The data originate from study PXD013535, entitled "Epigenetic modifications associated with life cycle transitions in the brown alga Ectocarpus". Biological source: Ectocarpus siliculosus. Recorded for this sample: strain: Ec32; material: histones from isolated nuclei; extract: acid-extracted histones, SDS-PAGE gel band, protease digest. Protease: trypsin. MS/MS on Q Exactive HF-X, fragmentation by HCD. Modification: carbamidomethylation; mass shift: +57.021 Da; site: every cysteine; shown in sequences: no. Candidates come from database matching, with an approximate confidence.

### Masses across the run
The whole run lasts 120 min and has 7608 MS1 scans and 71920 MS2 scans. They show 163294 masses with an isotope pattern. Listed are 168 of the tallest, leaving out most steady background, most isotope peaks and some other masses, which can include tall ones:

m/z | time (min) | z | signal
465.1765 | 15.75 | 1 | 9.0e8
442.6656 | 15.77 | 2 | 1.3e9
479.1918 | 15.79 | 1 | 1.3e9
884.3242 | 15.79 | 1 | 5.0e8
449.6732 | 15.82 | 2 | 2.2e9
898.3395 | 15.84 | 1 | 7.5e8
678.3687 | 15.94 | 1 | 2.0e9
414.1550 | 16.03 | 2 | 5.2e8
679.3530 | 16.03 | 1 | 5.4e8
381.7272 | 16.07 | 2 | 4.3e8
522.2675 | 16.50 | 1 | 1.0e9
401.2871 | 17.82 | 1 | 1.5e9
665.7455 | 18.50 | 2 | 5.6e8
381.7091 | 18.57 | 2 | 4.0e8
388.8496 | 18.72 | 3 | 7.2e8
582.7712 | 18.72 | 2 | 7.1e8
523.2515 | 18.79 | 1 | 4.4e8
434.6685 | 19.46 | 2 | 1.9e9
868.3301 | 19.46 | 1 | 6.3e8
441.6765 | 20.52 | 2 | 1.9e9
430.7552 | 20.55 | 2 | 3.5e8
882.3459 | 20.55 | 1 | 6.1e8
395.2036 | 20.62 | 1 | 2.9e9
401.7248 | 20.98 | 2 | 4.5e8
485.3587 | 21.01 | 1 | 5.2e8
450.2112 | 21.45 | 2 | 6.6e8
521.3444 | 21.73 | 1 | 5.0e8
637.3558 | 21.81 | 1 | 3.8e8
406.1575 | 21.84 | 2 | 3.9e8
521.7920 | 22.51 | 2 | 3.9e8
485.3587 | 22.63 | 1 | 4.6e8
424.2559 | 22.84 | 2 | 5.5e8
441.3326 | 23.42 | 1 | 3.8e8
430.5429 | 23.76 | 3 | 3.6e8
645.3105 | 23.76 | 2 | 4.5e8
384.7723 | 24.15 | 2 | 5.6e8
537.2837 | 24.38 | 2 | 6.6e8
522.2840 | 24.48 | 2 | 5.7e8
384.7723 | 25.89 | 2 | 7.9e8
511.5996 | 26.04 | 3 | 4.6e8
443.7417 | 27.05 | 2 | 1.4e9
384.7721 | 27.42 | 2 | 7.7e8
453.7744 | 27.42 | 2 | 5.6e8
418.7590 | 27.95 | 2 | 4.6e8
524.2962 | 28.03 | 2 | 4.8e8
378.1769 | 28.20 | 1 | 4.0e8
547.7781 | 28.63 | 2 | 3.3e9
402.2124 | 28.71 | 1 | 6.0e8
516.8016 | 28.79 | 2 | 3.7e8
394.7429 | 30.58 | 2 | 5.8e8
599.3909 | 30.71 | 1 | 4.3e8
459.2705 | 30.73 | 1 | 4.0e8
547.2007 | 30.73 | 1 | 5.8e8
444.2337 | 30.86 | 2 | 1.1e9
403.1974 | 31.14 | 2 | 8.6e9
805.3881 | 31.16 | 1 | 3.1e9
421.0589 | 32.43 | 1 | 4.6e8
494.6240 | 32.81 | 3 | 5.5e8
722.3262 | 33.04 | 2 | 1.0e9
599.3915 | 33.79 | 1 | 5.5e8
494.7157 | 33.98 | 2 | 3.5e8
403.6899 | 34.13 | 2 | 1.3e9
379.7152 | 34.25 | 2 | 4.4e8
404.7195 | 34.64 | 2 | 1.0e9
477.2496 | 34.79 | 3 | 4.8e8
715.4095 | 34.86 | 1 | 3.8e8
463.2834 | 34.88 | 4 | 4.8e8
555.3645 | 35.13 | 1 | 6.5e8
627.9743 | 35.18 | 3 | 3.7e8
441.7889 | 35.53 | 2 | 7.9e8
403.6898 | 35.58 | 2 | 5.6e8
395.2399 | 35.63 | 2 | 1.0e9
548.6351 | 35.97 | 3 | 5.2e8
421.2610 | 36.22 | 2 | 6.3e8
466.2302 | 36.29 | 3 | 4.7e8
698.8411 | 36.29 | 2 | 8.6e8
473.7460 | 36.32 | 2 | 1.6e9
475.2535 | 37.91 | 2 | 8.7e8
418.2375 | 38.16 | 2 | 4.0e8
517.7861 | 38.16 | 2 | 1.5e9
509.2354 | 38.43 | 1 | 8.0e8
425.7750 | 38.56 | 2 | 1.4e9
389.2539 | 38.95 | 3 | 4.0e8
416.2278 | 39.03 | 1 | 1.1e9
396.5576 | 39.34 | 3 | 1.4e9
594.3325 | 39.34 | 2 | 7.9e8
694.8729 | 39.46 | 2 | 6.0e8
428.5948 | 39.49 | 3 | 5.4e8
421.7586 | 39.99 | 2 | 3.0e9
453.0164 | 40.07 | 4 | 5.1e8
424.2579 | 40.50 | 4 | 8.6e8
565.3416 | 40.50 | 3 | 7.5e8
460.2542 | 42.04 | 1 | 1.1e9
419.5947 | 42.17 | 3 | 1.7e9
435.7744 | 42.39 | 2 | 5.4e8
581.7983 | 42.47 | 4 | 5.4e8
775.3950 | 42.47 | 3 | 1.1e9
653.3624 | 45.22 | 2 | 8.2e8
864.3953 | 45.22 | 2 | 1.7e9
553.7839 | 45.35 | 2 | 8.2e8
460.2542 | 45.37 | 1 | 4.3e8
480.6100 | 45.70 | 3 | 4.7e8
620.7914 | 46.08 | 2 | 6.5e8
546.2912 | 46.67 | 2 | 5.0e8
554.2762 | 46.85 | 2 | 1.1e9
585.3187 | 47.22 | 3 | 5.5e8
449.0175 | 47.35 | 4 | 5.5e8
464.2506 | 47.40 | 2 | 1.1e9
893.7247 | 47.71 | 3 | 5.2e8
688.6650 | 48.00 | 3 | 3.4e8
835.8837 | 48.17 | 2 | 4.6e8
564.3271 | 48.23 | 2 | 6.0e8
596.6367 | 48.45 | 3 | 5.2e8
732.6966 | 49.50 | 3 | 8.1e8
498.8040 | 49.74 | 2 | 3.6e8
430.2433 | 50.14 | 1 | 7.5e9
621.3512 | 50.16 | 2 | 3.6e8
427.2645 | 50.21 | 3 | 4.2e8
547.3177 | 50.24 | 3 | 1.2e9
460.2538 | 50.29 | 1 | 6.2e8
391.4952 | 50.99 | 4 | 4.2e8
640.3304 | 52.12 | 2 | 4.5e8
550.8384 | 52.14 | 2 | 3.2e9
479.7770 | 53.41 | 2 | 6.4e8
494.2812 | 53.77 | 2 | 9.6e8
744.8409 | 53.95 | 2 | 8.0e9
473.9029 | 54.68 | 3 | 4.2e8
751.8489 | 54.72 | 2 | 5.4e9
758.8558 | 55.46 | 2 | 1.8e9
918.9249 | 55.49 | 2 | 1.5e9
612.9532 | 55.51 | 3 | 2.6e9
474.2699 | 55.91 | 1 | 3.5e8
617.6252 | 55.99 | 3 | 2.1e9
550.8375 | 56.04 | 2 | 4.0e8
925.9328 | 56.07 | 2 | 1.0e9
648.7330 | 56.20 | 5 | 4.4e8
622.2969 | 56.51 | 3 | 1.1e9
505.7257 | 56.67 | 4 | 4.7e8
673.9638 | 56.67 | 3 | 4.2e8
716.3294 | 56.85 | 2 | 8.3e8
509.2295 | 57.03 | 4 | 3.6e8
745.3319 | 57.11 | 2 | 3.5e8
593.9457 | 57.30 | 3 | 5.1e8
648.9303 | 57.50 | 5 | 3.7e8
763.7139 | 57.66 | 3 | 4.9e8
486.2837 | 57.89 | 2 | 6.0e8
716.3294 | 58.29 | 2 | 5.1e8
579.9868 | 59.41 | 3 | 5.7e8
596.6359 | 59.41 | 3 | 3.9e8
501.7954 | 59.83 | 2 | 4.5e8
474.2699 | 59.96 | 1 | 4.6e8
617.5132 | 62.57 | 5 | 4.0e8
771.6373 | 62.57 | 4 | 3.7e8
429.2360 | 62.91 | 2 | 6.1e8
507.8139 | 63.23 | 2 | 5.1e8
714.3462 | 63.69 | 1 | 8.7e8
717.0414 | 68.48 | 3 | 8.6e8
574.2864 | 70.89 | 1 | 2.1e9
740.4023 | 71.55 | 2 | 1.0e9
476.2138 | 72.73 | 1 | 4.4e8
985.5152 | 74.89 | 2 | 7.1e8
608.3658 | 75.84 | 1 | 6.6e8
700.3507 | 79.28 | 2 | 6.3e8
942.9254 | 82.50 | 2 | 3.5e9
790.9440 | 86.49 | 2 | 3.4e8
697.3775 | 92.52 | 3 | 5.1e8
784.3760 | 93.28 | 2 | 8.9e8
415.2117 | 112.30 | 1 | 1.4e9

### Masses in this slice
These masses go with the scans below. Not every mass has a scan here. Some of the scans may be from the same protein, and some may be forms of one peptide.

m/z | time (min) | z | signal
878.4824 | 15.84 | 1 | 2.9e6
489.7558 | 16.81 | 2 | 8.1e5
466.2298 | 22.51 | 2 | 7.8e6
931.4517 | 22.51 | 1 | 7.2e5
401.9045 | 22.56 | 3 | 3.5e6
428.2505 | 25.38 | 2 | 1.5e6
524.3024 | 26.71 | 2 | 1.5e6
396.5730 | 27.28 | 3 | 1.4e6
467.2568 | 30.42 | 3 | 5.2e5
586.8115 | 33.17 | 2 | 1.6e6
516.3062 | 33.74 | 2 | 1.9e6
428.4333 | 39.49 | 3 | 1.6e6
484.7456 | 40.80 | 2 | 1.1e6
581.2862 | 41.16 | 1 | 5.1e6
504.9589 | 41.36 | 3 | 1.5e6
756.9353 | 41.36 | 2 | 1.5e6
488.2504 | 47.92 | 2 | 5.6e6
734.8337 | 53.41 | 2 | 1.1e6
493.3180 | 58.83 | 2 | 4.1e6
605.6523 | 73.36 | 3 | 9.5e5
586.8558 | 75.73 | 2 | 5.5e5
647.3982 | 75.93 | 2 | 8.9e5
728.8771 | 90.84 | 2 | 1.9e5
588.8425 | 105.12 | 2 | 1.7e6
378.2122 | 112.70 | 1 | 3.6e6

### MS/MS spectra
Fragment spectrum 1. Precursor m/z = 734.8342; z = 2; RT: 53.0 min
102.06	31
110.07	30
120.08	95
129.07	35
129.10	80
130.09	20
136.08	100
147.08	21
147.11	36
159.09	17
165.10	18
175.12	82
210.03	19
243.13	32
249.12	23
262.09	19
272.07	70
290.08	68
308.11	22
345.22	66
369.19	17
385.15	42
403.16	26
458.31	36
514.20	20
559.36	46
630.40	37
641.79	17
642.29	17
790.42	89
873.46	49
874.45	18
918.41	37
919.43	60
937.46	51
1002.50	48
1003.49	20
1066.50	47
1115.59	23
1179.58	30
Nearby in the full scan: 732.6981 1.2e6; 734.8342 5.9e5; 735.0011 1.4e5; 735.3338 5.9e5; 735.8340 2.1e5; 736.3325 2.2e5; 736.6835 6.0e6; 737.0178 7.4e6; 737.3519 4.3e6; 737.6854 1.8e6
Hits:
  ECLEM[+15.9949]CATLGIR - high
Protein: 30S ribosomal protein S15 (Esi_0052_0010, D8LP06)
Fragment annotation: 102.06 = a1+, 175.12 = y1+, 243.13 = int. LE, 262.09 = a2+, 272.07 = b2-H2O+, 290.08 = b2+, 345.22 = y3+, 385.15 = b3-H2O+, 403.16 = b3+, 458.31 = y4+, 514.20 = b4-H2O+, 559.36 = y5+, 630.40 = y6+, 790.42 = y7+, 873.46 = y8-CH4SO+, 937.46 = y8+, 1002.50 = y9-CH4SO+, 1066.50 = y9+, 1115.59 = y10-CH4SO+, 1179.58 = y10+

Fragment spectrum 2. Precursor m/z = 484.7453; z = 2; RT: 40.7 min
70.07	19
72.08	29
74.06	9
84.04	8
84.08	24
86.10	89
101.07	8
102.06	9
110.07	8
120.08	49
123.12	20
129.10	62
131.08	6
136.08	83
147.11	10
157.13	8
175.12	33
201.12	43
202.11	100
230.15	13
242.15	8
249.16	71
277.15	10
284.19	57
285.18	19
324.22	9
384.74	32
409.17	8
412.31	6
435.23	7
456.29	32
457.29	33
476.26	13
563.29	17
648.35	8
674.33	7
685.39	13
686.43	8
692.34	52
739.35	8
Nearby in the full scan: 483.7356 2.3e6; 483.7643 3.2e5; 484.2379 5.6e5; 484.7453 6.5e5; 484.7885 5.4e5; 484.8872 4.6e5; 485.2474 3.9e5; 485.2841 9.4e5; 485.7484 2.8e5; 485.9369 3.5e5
Hits:
  YIESPGFR - medium
Protein: Similar to Ubiquitin carboxyl-terminal hydrolase 15 (Ubiquitin thiolesterase 15) (Ubiquitin-specific processing protease 15) (Deubiquitinating enzyme 15) (Unph-2) (Unph4) isoform 11 (Esi_0149_0069, D7FKW9), if the peptide is right
Fragment annotation: 70.07 = immonium P, 84.04 = immonium E-H2O, 86.10 = immonium L/I, 102.06 = immonium E, 120.08 = immonium F, 136.08 = immonium Y, 175.12 = y1+, 249.16 = a2+, 277.15 = b2+, 476.26 = y4+, 563.29 = y5+, 692.34 = y6+

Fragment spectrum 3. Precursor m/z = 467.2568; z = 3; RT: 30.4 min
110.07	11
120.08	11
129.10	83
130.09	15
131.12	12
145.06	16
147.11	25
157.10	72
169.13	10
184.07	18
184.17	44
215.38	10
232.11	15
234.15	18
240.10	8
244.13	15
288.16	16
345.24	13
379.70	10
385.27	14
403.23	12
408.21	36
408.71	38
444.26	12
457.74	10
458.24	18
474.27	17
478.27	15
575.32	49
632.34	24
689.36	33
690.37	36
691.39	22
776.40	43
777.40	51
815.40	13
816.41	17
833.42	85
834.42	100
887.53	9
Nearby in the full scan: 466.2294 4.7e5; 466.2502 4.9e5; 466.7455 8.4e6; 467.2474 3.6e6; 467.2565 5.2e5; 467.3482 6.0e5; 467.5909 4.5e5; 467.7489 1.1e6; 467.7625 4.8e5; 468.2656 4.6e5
Hits:
  EQALKNELAAANK - fairly high
Protein: Uncharacterized protein (Esi_0016_0133, D7FLL6)
Fragment annotation: 129.10 = y1-H2O+, 130.09 = y1-NH3+, 147.11 = y1+, 240.10 = b2-H2O+, 244.13 = y2-NH3+, 403.23 = y4+, 474.27 = y5+

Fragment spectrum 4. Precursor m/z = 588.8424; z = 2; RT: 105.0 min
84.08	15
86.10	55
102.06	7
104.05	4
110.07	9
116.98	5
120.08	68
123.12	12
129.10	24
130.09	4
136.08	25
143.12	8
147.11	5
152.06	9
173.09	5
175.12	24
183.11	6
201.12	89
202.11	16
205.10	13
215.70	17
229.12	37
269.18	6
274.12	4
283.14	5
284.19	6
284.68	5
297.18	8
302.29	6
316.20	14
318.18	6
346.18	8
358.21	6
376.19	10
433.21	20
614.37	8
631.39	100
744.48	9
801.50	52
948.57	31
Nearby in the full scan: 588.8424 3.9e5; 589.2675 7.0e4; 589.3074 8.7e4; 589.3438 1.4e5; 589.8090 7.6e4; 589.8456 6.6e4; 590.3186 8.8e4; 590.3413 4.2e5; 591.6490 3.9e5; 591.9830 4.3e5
Hits:
  DLFGLPFLVR - fairly high
Protein: Similar to Ubiquitin carboxyl-terminal hydrolase 15 (Ubiquitin thiolesterase 15) (Ubiquitin-specific processing protease 15) (Deubiquitinating enzyme 15) (Unph-2) (Unph4) isoform 11 (Esi_0149_0069, D7FKW9)
Fragment annotation: 86.10 = immonium L/I, 120.08 = immonium F, 175.12 = y1+, 201.12 = a2+, 205.10 = int. FG, 229.12 = b2+, 316.20 = y5++, 318.18 = int. LFG, 358.21 = int. LPF, 376.19 = b3+, 433.21 = b4+, 614.37 = y5-NH3+, 631.39 = y5+, 744.48 = y6+, 801.50 = y7+, 948.57 = y8+

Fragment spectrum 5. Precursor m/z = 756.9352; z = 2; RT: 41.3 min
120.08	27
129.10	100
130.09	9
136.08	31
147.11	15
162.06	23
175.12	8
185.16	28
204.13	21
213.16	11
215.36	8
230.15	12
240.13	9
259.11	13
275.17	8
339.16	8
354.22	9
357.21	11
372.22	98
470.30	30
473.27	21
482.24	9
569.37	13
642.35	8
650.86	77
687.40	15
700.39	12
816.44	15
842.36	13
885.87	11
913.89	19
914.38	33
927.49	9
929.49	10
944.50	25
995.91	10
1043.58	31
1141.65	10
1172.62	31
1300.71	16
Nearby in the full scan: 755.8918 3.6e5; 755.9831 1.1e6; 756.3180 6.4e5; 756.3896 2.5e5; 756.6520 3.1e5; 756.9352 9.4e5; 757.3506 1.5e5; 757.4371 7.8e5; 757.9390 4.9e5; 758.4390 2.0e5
Hits:
  LVKEVQETLTPAGK - high
Protein: Core Histone H2A/H2B/H3 domain-containing protein (Esi_0033_0106, D7FXM0)
Fragment annotation: 129.10 = y1-H2O+, 130.09 = y1-NH3+, 147.11 = y1+, 185.16 = a2+, 204.13 = y2+, 213.16 = b2+, 275.17 = y3+, 354.22 = y4-H2O+, 357.21 = int. VKE, 372.22 = y4+, 470.30 = b4+, 473.27 = y5+, 569.37 = b5+, 642.35 = y12-NH3++, 650.86 = y12++, 687.40 = y7+, 700.39 = y13++, 816.44 = y8+, 944.50 = y9+, 1043.58 = y10+, 1141.65 = b10+, 1172.62 = y11+, 1300.71 = y12+

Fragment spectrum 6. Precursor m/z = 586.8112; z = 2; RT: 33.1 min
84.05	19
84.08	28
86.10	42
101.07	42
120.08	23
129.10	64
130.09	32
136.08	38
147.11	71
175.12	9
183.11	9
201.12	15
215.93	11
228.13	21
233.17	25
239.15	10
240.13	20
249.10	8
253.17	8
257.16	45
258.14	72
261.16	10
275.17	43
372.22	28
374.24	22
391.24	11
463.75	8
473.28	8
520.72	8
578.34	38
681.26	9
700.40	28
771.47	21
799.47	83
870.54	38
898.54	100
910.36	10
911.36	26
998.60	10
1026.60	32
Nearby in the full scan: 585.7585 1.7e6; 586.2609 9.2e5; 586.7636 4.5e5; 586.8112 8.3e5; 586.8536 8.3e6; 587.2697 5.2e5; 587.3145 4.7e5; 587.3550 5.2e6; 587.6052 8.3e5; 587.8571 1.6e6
Compared with scan 5, the neutral mass is about 340.25 Da lighter. The peaks in common include scan 5's y1+, y3+, y4+ and y5+.
Hits:
  EVQETLTPAGK - fairly high
Protein: Core Histone H2A/H2B/H3 domain-containing protein (Esi_0033_0106, D7FXM0)
Fragment annotation: 84.05 = immonium E-H2O, 84.08 = immonium K-NH3, 86.10 = immonium L/I, 101.07 = immonium Q, 129.10 = y1-H2O+, 130.09 = y1-NH3+, 147.11 = y1+, 201.12 = a2+, 228.13 = y5-H2O++, 257.16 = y3-H2O+, 258.14 = y3-NH3+, 275.17 = y3+, 372.22 = y4+, 463.75 = y9-H2O++, 473.28 = y5+
Further peaks fit a co-eluting peptide: IRELTSVVQK [z=2] - 374.24 = y3+, 700.40 = b6+, 799.47 = b7+, 898.54 = b8+, 1026.60 = b9+

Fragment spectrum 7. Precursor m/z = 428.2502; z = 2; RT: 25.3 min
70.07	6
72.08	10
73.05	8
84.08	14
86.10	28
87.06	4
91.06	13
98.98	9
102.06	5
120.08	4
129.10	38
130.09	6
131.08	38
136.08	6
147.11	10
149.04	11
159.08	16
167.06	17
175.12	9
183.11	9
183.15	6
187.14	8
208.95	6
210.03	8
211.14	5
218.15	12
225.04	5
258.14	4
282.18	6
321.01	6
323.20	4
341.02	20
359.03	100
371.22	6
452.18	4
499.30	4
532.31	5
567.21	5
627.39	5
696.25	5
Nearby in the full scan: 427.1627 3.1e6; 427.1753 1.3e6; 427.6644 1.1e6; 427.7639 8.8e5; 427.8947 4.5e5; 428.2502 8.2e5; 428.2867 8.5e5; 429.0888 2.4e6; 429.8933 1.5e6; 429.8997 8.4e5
Hits:
  [-17.0265]-QVLKEQK - medium
Protein: 30S ribosomal protein S15 (Esi_0052_0010, D8LP06), if the peptide is right
Fragment annotation: 72.08 = immonium V, 84.08 = immonium K-NH3, 86.10 = immonium L/I, 102.06 = immonium E, 129.10 = y1-H2O+, 130.09 = y1-NH3+, 147.11 = y1+, 183.11 = a2+, 258.14 = y2-NH3+, 323.20 = y5++, 532.31 = y4+, 627.39 = y5-H2O+

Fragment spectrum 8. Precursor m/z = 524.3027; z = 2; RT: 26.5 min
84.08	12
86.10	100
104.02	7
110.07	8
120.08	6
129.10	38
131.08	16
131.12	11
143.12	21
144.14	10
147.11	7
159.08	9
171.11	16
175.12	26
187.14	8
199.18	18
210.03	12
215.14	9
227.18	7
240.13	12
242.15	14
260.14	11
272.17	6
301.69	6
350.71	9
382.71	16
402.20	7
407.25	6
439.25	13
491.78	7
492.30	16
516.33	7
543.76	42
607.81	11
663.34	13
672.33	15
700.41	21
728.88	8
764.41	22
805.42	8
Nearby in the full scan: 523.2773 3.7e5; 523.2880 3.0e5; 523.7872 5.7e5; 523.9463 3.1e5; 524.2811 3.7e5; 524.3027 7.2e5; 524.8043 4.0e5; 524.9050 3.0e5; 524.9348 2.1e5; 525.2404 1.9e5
Hits:
  GLITM[+15.9949]VNKR - high
Protein: 30S ribosomal protein S15 (Esi_0052_0010, D8LP06)
Fragment annotation: 84.08 = immonium K-NH3, 86.10 = immonium L/I, 143.12 = a2+, 171.11 = b2+, 175.12 = y1+, 350.71 = y6-CH4SO++, 382.71 = y6++, 407.25 = y7-CH4SO++, 439.25 = y7++, 492.30 = parent-CH4SO++, 516.33 = y4+, 700.41 = y6-CH4SO+, 764.41 = y6+

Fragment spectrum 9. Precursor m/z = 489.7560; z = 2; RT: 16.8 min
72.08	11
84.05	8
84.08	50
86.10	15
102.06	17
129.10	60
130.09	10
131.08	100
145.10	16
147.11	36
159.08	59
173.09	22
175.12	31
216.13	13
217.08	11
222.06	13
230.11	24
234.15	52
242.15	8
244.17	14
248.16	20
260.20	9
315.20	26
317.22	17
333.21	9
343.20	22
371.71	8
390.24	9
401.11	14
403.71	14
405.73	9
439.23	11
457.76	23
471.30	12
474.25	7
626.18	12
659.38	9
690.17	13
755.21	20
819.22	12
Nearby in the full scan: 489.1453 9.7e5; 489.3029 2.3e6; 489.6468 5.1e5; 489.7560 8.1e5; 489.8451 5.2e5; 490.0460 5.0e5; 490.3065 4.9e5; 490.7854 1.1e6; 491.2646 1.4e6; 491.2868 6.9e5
Hits:
  TAM[+15.9949]LNKER - fairly high
Protein: 30S ribosomal protein S15 (Esi_0052_0010, D8LP06)
Fragment annotation: 84.05 = immonium E-H2O, 84.08 = immonium K-NH3, 86.10 = immonium L/I, 102.06 = immonium E, 145.10 = a2+, 173.09 = b2+, 175.12 = y1+, 371.71 = y6-CH4SO++, 403.71 = y6++, 439.23 = y7++, 457.76 = parent-CH4SO++, 659.38 = y5+

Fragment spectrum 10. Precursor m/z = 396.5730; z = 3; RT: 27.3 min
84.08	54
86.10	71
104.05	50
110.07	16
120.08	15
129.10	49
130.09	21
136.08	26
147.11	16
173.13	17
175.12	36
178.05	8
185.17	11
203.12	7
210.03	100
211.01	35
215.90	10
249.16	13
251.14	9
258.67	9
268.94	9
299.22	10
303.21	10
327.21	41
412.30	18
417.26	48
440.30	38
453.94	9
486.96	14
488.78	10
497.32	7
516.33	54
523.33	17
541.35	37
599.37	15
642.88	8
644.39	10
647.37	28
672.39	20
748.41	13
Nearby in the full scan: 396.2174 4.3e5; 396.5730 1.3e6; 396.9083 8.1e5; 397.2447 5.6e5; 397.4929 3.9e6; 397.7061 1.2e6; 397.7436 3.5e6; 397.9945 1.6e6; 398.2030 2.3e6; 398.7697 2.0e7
Hits:
  RGLITMVNKR - high
Protein: 30S ribosomal protein S15 (Esi_0052_0010, D8LP06)
Fragment annotation: 84.08 = immonium K-NH3, 86.10 = immonium L/I, 104.05 = immonium M, 175.12 = y1+, 258.67 = y4++, 299.22 = a3+, 303.21 = y2+, 327.21 = b3+, 412.30 = a4+, 417.26 = y3+, 440.30 = b4+, 516.33 = y4+, 523.33 = b5-H2O+, 541.35 = b5+, 644.39 = a6+, 647.37 = y5+, 672.39 = b6+, 748.41 = y6+

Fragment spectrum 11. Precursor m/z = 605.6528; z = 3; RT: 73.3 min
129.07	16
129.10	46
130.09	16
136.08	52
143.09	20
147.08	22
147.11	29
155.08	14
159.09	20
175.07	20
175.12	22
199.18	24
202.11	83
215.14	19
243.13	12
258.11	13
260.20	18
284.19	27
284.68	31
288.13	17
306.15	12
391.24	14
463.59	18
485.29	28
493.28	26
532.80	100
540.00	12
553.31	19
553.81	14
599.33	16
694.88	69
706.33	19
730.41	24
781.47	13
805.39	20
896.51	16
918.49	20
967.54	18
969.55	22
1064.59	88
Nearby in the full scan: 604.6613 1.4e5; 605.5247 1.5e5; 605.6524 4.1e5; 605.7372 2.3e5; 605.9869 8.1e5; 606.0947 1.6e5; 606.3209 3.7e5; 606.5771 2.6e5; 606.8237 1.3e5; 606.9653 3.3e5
Hits:
  SSTGFTGLPADWHVVLK - fairly high
Protein: non-specific serine/threonine protein kinase (Esi_0000_0326, D8LB98)
Fragment annotation: 129.10 = y1-H2O+, 130.09 = y1-NH3+, 147.08 = a2+, 147.11 = y1+, 159.09 = immonium W, 175.07 = b2+, 258.11 = b3-H2O+, 260.20 = y2+, 288.13 = int. TGF-H2O, 306.15 = int. TGF, 391.24 = y6++, 532.80 = y9++, 706.33 = int. PADWHV, 781.47 = y6+, 896.51 = y7+, 967.54 = y8+, 1064.59 = y9+

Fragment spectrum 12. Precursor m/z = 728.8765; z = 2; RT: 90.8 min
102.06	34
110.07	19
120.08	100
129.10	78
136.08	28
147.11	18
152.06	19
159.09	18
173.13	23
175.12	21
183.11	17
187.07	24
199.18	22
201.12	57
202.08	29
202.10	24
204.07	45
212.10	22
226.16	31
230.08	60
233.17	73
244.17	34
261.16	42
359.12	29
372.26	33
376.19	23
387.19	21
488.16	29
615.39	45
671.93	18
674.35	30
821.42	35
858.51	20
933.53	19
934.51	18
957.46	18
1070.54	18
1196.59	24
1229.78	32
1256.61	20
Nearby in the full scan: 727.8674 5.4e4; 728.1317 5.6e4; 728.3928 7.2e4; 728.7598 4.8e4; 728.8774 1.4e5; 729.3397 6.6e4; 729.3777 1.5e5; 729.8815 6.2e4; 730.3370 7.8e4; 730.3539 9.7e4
Hits:
  FLFDLFSGASQPK - high
Protein: Similar to Ubiquitin carboxyl-terminal hydrolase 15 (Ubiquitin thiolesterase 15) (Ubiquitin-specific processing protease 15) (Deubiquitinating enzyme 15) (Unph-2) (Unph4) isoform 11 (Esi_0149_0069, D7FKW9)
Fragment annotation: 120.08 = immonium F, 129.10 = y1-H2O+, 147.11 = y1+, 226.16 = y2-H2O+, 233.17 = a2+, 244.17 = y2+, 261.16 = b2+, 376.19 = int. LFD, 674.35 = y7+, 821.42 = y8+, 934.51 = y9+, 1196.59 = y11+

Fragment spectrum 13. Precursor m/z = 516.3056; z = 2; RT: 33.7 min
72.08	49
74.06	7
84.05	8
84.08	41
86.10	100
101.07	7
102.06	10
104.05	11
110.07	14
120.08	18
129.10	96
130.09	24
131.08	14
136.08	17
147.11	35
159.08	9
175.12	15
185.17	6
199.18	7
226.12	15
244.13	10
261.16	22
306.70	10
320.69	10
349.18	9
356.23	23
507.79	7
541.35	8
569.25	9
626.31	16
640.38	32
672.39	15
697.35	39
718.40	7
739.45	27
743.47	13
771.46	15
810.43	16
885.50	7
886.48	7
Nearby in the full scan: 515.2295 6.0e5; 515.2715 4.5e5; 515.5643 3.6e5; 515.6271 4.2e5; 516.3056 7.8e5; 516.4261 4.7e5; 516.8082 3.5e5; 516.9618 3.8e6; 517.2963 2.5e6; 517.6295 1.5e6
Against scan 10, the neutral mass is about 156.10 Da lighter. Recurring here: scan 10's b5+ and b6+. Moved by the same mass: scan 10's y2+ to 147.11 (y1+ here), y3+ to 261.16 (y2+ here).
Hits:
  RGLITMVNK - medium
Protein: 30S ribosomal protein S15 (Esi_0052_0010, D8LP06), if the peptide is right
Fragment annotation: 72.08 = immonium V, 74.06 = immonium T, 84.08 = immonium K-NH3, 86.10 = immonium L/I, 104.05 = immonium M, 129.10 = y1-H2O+, 130.09 = y1-NH3+, 147.11 = y1+, 244.13 = y2-NH3+, 261.16 = y2+, 507.79 = parent-NH3++, 541.35 = b5+, 672.39 = b6+, 743.47 = a7+, 771.46 = b7+, 885.50 = b8+
Further peaks fit a co-eluting peptide: LLRQEVIACYRK [z=3] - 626.31 = y4+, 640.38 = b5+, 697.35 = y5+, 739.45 = b6+, 810.43 = y6+

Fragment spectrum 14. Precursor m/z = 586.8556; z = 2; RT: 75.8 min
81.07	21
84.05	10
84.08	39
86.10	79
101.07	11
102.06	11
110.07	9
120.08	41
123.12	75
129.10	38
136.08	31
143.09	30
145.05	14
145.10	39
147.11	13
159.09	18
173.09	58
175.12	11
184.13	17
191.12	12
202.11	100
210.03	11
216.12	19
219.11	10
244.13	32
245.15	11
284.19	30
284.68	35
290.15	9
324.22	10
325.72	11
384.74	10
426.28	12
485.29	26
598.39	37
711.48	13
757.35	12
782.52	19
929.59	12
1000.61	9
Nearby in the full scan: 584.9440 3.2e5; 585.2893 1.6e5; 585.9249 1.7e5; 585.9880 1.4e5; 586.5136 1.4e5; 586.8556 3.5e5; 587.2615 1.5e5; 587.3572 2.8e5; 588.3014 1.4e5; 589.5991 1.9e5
Hits:
  TAAFALPLLQK - high
Protein: RNA helicase (Esi_0179_0060, D7FNE7)
Fragment annotation: 84.05 = immonium Q-NH3, 84.08 = immonium K-NH3, 86.10 = immonium L/I, 101.07 = immonium Q, 120.08 = immonium F, 129.10 = y1-H2O+, 145.10 = a2+, 147.11 = y1+, 173.09 = b2+, 244.13 = b3+, 290.15 = int. AAF, 598.39 = y5+, 711.48 = y6+, 782.52 = y7+, 929.59 = y8+

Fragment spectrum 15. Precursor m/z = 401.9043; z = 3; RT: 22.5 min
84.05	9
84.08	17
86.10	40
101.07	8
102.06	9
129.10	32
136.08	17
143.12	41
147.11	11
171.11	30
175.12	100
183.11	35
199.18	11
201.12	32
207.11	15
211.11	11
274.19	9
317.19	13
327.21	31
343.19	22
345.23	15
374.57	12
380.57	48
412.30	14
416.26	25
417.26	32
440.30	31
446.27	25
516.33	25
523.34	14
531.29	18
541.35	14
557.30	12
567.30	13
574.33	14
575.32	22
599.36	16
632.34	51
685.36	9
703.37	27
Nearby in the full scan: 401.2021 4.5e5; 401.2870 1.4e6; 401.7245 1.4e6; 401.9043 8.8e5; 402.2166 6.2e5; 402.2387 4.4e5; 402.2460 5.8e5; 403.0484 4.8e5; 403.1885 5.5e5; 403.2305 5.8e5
Relative to scan 10, this peptide measures about 15.99 Da heavier. Recurring here: that scan's b3+, b4+, b5+, y1+, y3+ and y4+.
Hits:
  RGLITM[+15.9949]VNKR - high
Protein: 30S ribosomal protein S15 (Esi_0052_0010, D8LP06)
Fragment annotation: 84.08 = immonium K-NH3, 86.10 = immonium L/I, 175.12 = y1+, 327.21 = b3+, 380.57 = parent-CH4SO+++, 412.30 = a4+, 417.26 = y3+, 440.30 = b4+, 516.33 = y4+, 523.34 = b5-H2O+, 541.35 = b5+, 599.36 = y5-CH4SO+

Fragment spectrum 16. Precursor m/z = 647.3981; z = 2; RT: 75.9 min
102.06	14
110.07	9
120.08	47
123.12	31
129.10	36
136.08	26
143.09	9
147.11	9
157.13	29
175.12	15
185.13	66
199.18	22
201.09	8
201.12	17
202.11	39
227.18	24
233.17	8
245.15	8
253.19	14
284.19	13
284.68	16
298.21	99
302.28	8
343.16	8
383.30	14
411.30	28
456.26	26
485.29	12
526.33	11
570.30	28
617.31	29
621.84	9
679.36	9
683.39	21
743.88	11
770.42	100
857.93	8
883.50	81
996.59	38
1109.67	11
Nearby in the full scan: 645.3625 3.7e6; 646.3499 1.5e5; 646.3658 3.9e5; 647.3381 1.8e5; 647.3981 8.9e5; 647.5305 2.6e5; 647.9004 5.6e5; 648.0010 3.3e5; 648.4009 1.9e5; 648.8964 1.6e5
Hits:
  ALLLISINPSPR - high
Protein: non-specific serine/threonine protein kinase (Esi_0000_0326, D8LB98)
Fragment annotation: 157.13 = a2+, 175.12 = y1+, 185.13 = b2+, 199.18 = int. LL-CO, 201.12 = int. IS, 227.18 = int. LL, 298.21 = b3+, 383.30 = a4+, 411.30 = b4+, 456.26 = y4+, 570.30 = y5+, 683.39 = y6+, 770.42 = y7+, 883.50 = y8+, 996.59 = y9+, 1109.67 = y10+

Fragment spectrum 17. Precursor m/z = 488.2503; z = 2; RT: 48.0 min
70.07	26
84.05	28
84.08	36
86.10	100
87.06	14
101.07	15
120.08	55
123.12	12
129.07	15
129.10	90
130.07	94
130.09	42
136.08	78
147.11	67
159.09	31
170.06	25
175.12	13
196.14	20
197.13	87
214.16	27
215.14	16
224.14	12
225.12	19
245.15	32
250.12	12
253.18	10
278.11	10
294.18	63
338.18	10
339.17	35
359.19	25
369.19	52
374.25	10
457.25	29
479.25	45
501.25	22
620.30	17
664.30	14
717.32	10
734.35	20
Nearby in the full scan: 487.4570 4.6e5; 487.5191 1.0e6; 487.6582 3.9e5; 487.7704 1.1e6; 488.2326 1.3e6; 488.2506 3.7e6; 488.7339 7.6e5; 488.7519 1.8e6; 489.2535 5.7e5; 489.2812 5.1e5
Hits:
  QLNYYFK - high
Protein: 30S ribosomal protein S15 (Esi_0052_0010, D8LP06)
Fragment annotation: 84.05 = immonium Q-NH3, 84.08 = immonium K-NH3, 86.10 = immonium L/I, 87.06 = immonium N, 101.07 = a1+, 120.08 = immonium F, 129.10 = y1-H2O+, 130.09 = y1-NH3+, 136.08 = immonium Y, 147.11 = y1+, 214.16 = a2+, 224.14 = b2-H2O+, 225.12 = b2-NH3+, 250.12 = int. NY-CO, 278.11 = int. NY, 294.18 = y2+, 338.18 = b3-H2O+, 339.17 = b3-NH3+, 457.25 = y3+, 479.25 = parent-H2O++, 501.25 = b4-H2O+, 620.30 = y4+, 664.30 = b5-H2O+, 717.32 = y5-NH3+, 734.35 = y5+

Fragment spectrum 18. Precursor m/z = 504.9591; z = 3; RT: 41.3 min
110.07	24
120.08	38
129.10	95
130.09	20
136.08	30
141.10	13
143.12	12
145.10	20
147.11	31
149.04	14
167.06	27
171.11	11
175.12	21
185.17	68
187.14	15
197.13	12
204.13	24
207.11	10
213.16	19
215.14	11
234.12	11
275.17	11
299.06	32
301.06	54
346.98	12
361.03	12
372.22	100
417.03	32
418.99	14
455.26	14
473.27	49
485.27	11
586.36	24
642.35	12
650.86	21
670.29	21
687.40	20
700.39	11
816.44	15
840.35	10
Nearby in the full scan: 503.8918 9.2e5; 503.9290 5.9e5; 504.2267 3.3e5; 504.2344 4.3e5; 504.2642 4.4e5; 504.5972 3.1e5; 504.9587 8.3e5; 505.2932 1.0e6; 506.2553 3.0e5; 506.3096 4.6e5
The same neutral mass as scan 5, at another charge and at about the same time. Recurring here: scan 5's y1+, y2+, y3+, y4+, y5+, y7+, y8+ and y12++.
Hits:
  LVKEVQETLTPAGK - high
Protein: Core Histone H2A/H2B/H3 domain-containing protein (Esi_0033_0106, D7FXM0)
Fragment annotation: 129.10 = y1-H2O+, 130.09 = y1-NH3+, 147.11 = y1+, 185.17 = a2+, 187.14 = int. TL-CO, 197.13 = int. TL-H2O, 204.13 = y2+, 213.16 = b2+, 215.14 = int. TL, 275.17 = y3+, 372.22 = y4+, 455.26 = y5-H2O+, 473.27 = y5+, 485.27 = int. KEVQ, 586.36 = y6+, 642.35 = y12-NH3++, 650.86 = y12++, 687.40 = y7+, 816.44 = y8+

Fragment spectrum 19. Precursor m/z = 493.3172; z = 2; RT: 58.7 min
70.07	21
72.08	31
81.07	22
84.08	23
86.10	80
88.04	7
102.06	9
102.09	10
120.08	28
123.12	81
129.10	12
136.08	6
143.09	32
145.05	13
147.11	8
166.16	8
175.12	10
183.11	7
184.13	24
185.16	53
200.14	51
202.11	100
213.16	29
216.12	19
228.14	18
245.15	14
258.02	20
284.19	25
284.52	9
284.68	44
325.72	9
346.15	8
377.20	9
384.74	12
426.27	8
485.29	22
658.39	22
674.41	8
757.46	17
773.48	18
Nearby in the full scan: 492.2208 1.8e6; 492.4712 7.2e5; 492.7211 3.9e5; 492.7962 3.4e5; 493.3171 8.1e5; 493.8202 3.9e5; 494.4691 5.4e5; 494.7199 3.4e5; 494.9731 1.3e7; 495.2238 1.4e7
Hits:
  IVVAILTEK - high
Protein: 30S ribosomal protein S15 (Esi_0052_0010, D8LP06)
Fragment annotation: 72.08 = immonium V, 84.08 = immonium K-NH3, 86.10 = immonium L/I, 102.06 = immonium E, 129.10 = y1-H2O+, 147.11 = y1+, 185.16 = a2+, 213.16 = b2+, 377.20 = y3+, 674.41 = y6+, 773.48 = y7+

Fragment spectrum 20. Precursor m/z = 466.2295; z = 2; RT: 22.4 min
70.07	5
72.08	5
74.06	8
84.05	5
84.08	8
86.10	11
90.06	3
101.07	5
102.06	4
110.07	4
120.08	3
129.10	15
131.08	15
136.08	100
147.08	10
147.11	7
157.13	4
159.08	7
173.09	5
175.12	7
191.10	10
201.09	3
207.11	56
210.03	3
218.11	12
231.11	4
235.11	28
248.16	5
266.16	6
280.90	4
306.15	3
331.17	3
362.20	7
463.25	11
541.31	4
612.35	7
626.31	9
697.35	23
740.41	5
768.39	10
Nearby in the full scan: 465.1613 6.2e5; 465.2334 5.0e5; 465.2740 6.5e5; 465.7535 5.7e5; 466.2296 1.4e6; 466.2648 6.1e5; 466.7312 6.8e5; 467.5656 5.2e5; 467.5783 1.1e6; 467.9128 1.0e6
Hits:
  YAAYTNTK - high
Protein: 30S ribosomal protein S15 (Esi_0052_0010, D8LP06)
Fragment annotation: 74.06 = immonium T, 84.08 = immonium K-NH3, 129.10 = y1-H2O+, 136.08 = immonium Y, 147.11 = y1+, 207.11 = a2+, 235.11 = b2+, 248.16 = y2+, 306.15 = b3+, 362.20 = y3+, 463.25 = y4+, 626.31 = y5+, 697.35 = y6+, 768.39 = y7+

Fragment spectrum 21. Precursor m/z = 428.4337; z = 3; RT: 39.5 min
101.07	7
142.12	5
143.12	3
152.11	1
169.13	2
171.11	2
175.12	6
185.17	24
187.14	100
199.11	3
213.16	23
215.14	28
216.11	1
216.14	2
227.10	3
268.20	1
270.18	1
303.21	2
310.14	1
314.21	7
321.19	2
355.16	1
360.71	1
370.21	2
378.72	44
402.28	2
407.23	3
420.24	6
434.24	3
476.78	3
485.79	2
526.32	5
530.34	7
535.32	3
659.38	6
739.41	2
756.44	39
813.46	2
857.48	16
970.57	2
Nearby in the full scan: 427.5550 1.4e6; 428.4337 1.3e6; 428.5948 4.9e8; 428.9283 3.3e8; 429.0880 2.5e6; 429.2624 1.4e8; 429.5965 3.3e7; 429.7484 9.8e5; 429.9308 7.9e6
Hits: unassigned
Some peaks fit a peptide that may have been co-isolated: TIVLTPEQVKR [z=3] - 175.12 = y1+, 215.14 = b2+, 303.21 = y2+, 314.21 = b3+, 402.28 = y3+, 530.34 = y4+, 659.38 = y5+, 756.44 = y6+, 857.48 = y7+, 970.57 = y8+

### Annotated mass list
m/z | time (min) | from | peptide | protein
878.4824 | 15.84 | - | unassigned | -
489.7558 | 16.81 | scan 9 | TAM[+15.9949]LNKER | 30S ribosomal protein S15 (D8LP06)
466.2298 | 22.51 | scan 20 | YAAYTNTK | 30S ribosomal protein S15 (D8LP06)
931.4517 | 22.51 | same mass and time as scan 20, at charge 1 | YAAYTNTK | 30S ribosomal protein S15 (D8LP06)
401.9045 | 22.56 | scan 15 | RGLITM[+15.9949]VNKR | 30S ribosomal protein S15 (D8LP06)
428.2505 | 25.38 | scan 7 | [-17.0265]-QVLKEQK (uncertain) | 30S ribosomal protein S15 (D8LP06), if the peptide is right
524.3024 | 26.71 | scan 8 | GLITM[+15.9949]VNKR | 30S ribosomal protein S15 (D8LP06)
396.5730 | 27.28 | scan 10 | RGLITMVNKR | 30S ribosomal protein S15 (D8LP06)
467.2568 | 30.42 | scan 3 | EQALKNELAAANK | Uncharacterized protein (D7FLL6)
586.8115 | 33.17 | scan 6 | EVQETLTPAGK | Core Histone H2A/H2B/H3 domain-containing protein (D7FXM0)
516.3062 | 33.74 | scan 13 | RGLITMVNK (uncertain) | 30S ribosomal protein S15 (D8LP06), if the peptide is right
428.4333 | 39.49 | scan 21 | unassigned | -
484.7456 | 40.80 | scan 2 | YIESPGFR (uncertain) | Similar to Ubiquitin carboxyl-terminal hydrolase 15 (Ubiquitin thiolesterase 15) (Ubiquitin-specific processing protease 15) (Deubiquitinating enzyme 15) (Unph-2) (Unph4) isoform 11 (D7FKW9), if the peptide is right
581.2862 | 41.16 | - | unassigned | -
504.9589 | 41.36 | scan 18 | LVKEVQETLTPAGK | Core Histone H2A/H2B/H3 domain-containing protein (D7FXM0)
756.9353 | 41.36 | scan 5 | LVKEVQETLTPAGK | Core Histone H2A/H2B/H3 domain-containing protein (D7FXM0)
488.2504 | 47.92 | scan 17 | QLNYYFK | 30S ribosomal protein S15 (D8LP06)
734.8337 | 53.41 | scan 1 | ECLEM[+15.9949]CATLGIR | 30S ribosomal protein S15 (D8LP06)
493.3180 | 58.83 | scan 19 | IVVAILTEK | 30S ribosomal protein S15 (D8LP06)
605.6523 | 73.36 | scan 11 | SSTGFTGLPADWHVVLK | non-specific serine/threonine protein kinase (D8LB98)
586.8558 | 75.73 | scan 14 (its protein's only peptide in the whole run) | TAAFALPLLQK | RNA helicase (D7FNE7) (rests on one peptide)
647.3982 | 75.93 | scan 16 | ALLLISINPSPR | non-specific serine/threonine protein kinase (D8LB98)
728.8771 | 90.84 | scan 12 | FLFDLFSGASQPK | Similar to Ubiquitin carboxyl-terminal hydrolase 15 (Ubiquitin thiolesterase 15) (Ubiquitin-specific processing protease 15) (Deubiquitinating enzyme 15) (Unph-2) (Unph4) isoform 11 (D7FKW9)
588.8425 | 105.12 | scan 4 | DLFGLPFLVR | Similar to Ubiquitin carboxyl-terminal hydrolase 15 (Ubiquitin thiolesterase 15) (Ubiquitin-specific processing protease 15) (Deubiquitinating enzyme 15) (Unph-2) (Unph4) isoform 11 (D7FKW9)
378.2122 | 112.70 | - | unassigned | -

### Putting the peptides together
- Scans 1, 8, 9, 10, 15, 17, 19 and 20: 7 peptides of 30S ribosomal protein S15 (Esi_0052_0010, D8LP06). These scans cover residues 120-128, 147-156, 159-165, 170-181, 195-202 and 211-218 of its 240 residues. Scans 7 and 13 may belong here too.
- Scans 4 and 12: 2 peptides of Similar to Ubiquitin carboxyl-terminal hydrolase 15 (Ubiquitin thiolesterase 15) (Ubiquitin-specific processing protease 15) (Deubiquitinating enzyme 15) (Unph-2) (Unph4) isoform 11 (Esi_0149_0069, D7FKW9). These scans cover residues 210-222 and 1626-1635 of its 1972 residues. Scan 2 may belong here too.
- Scans 5, 6 and 18: 2 peptides of Core Histone H2A/H2B/H3 domain-containing protein (Esi_0033_0106, D7FXM0). These scans cover residues 75-88 of its 144 residues.
- Scans 11 and 16: 2 peptides of non-specific serine/threonine protein kinase (Esi_0000_0326, D8LB98). These scans cover residues 129-145 and 406-417 of its 477 residues.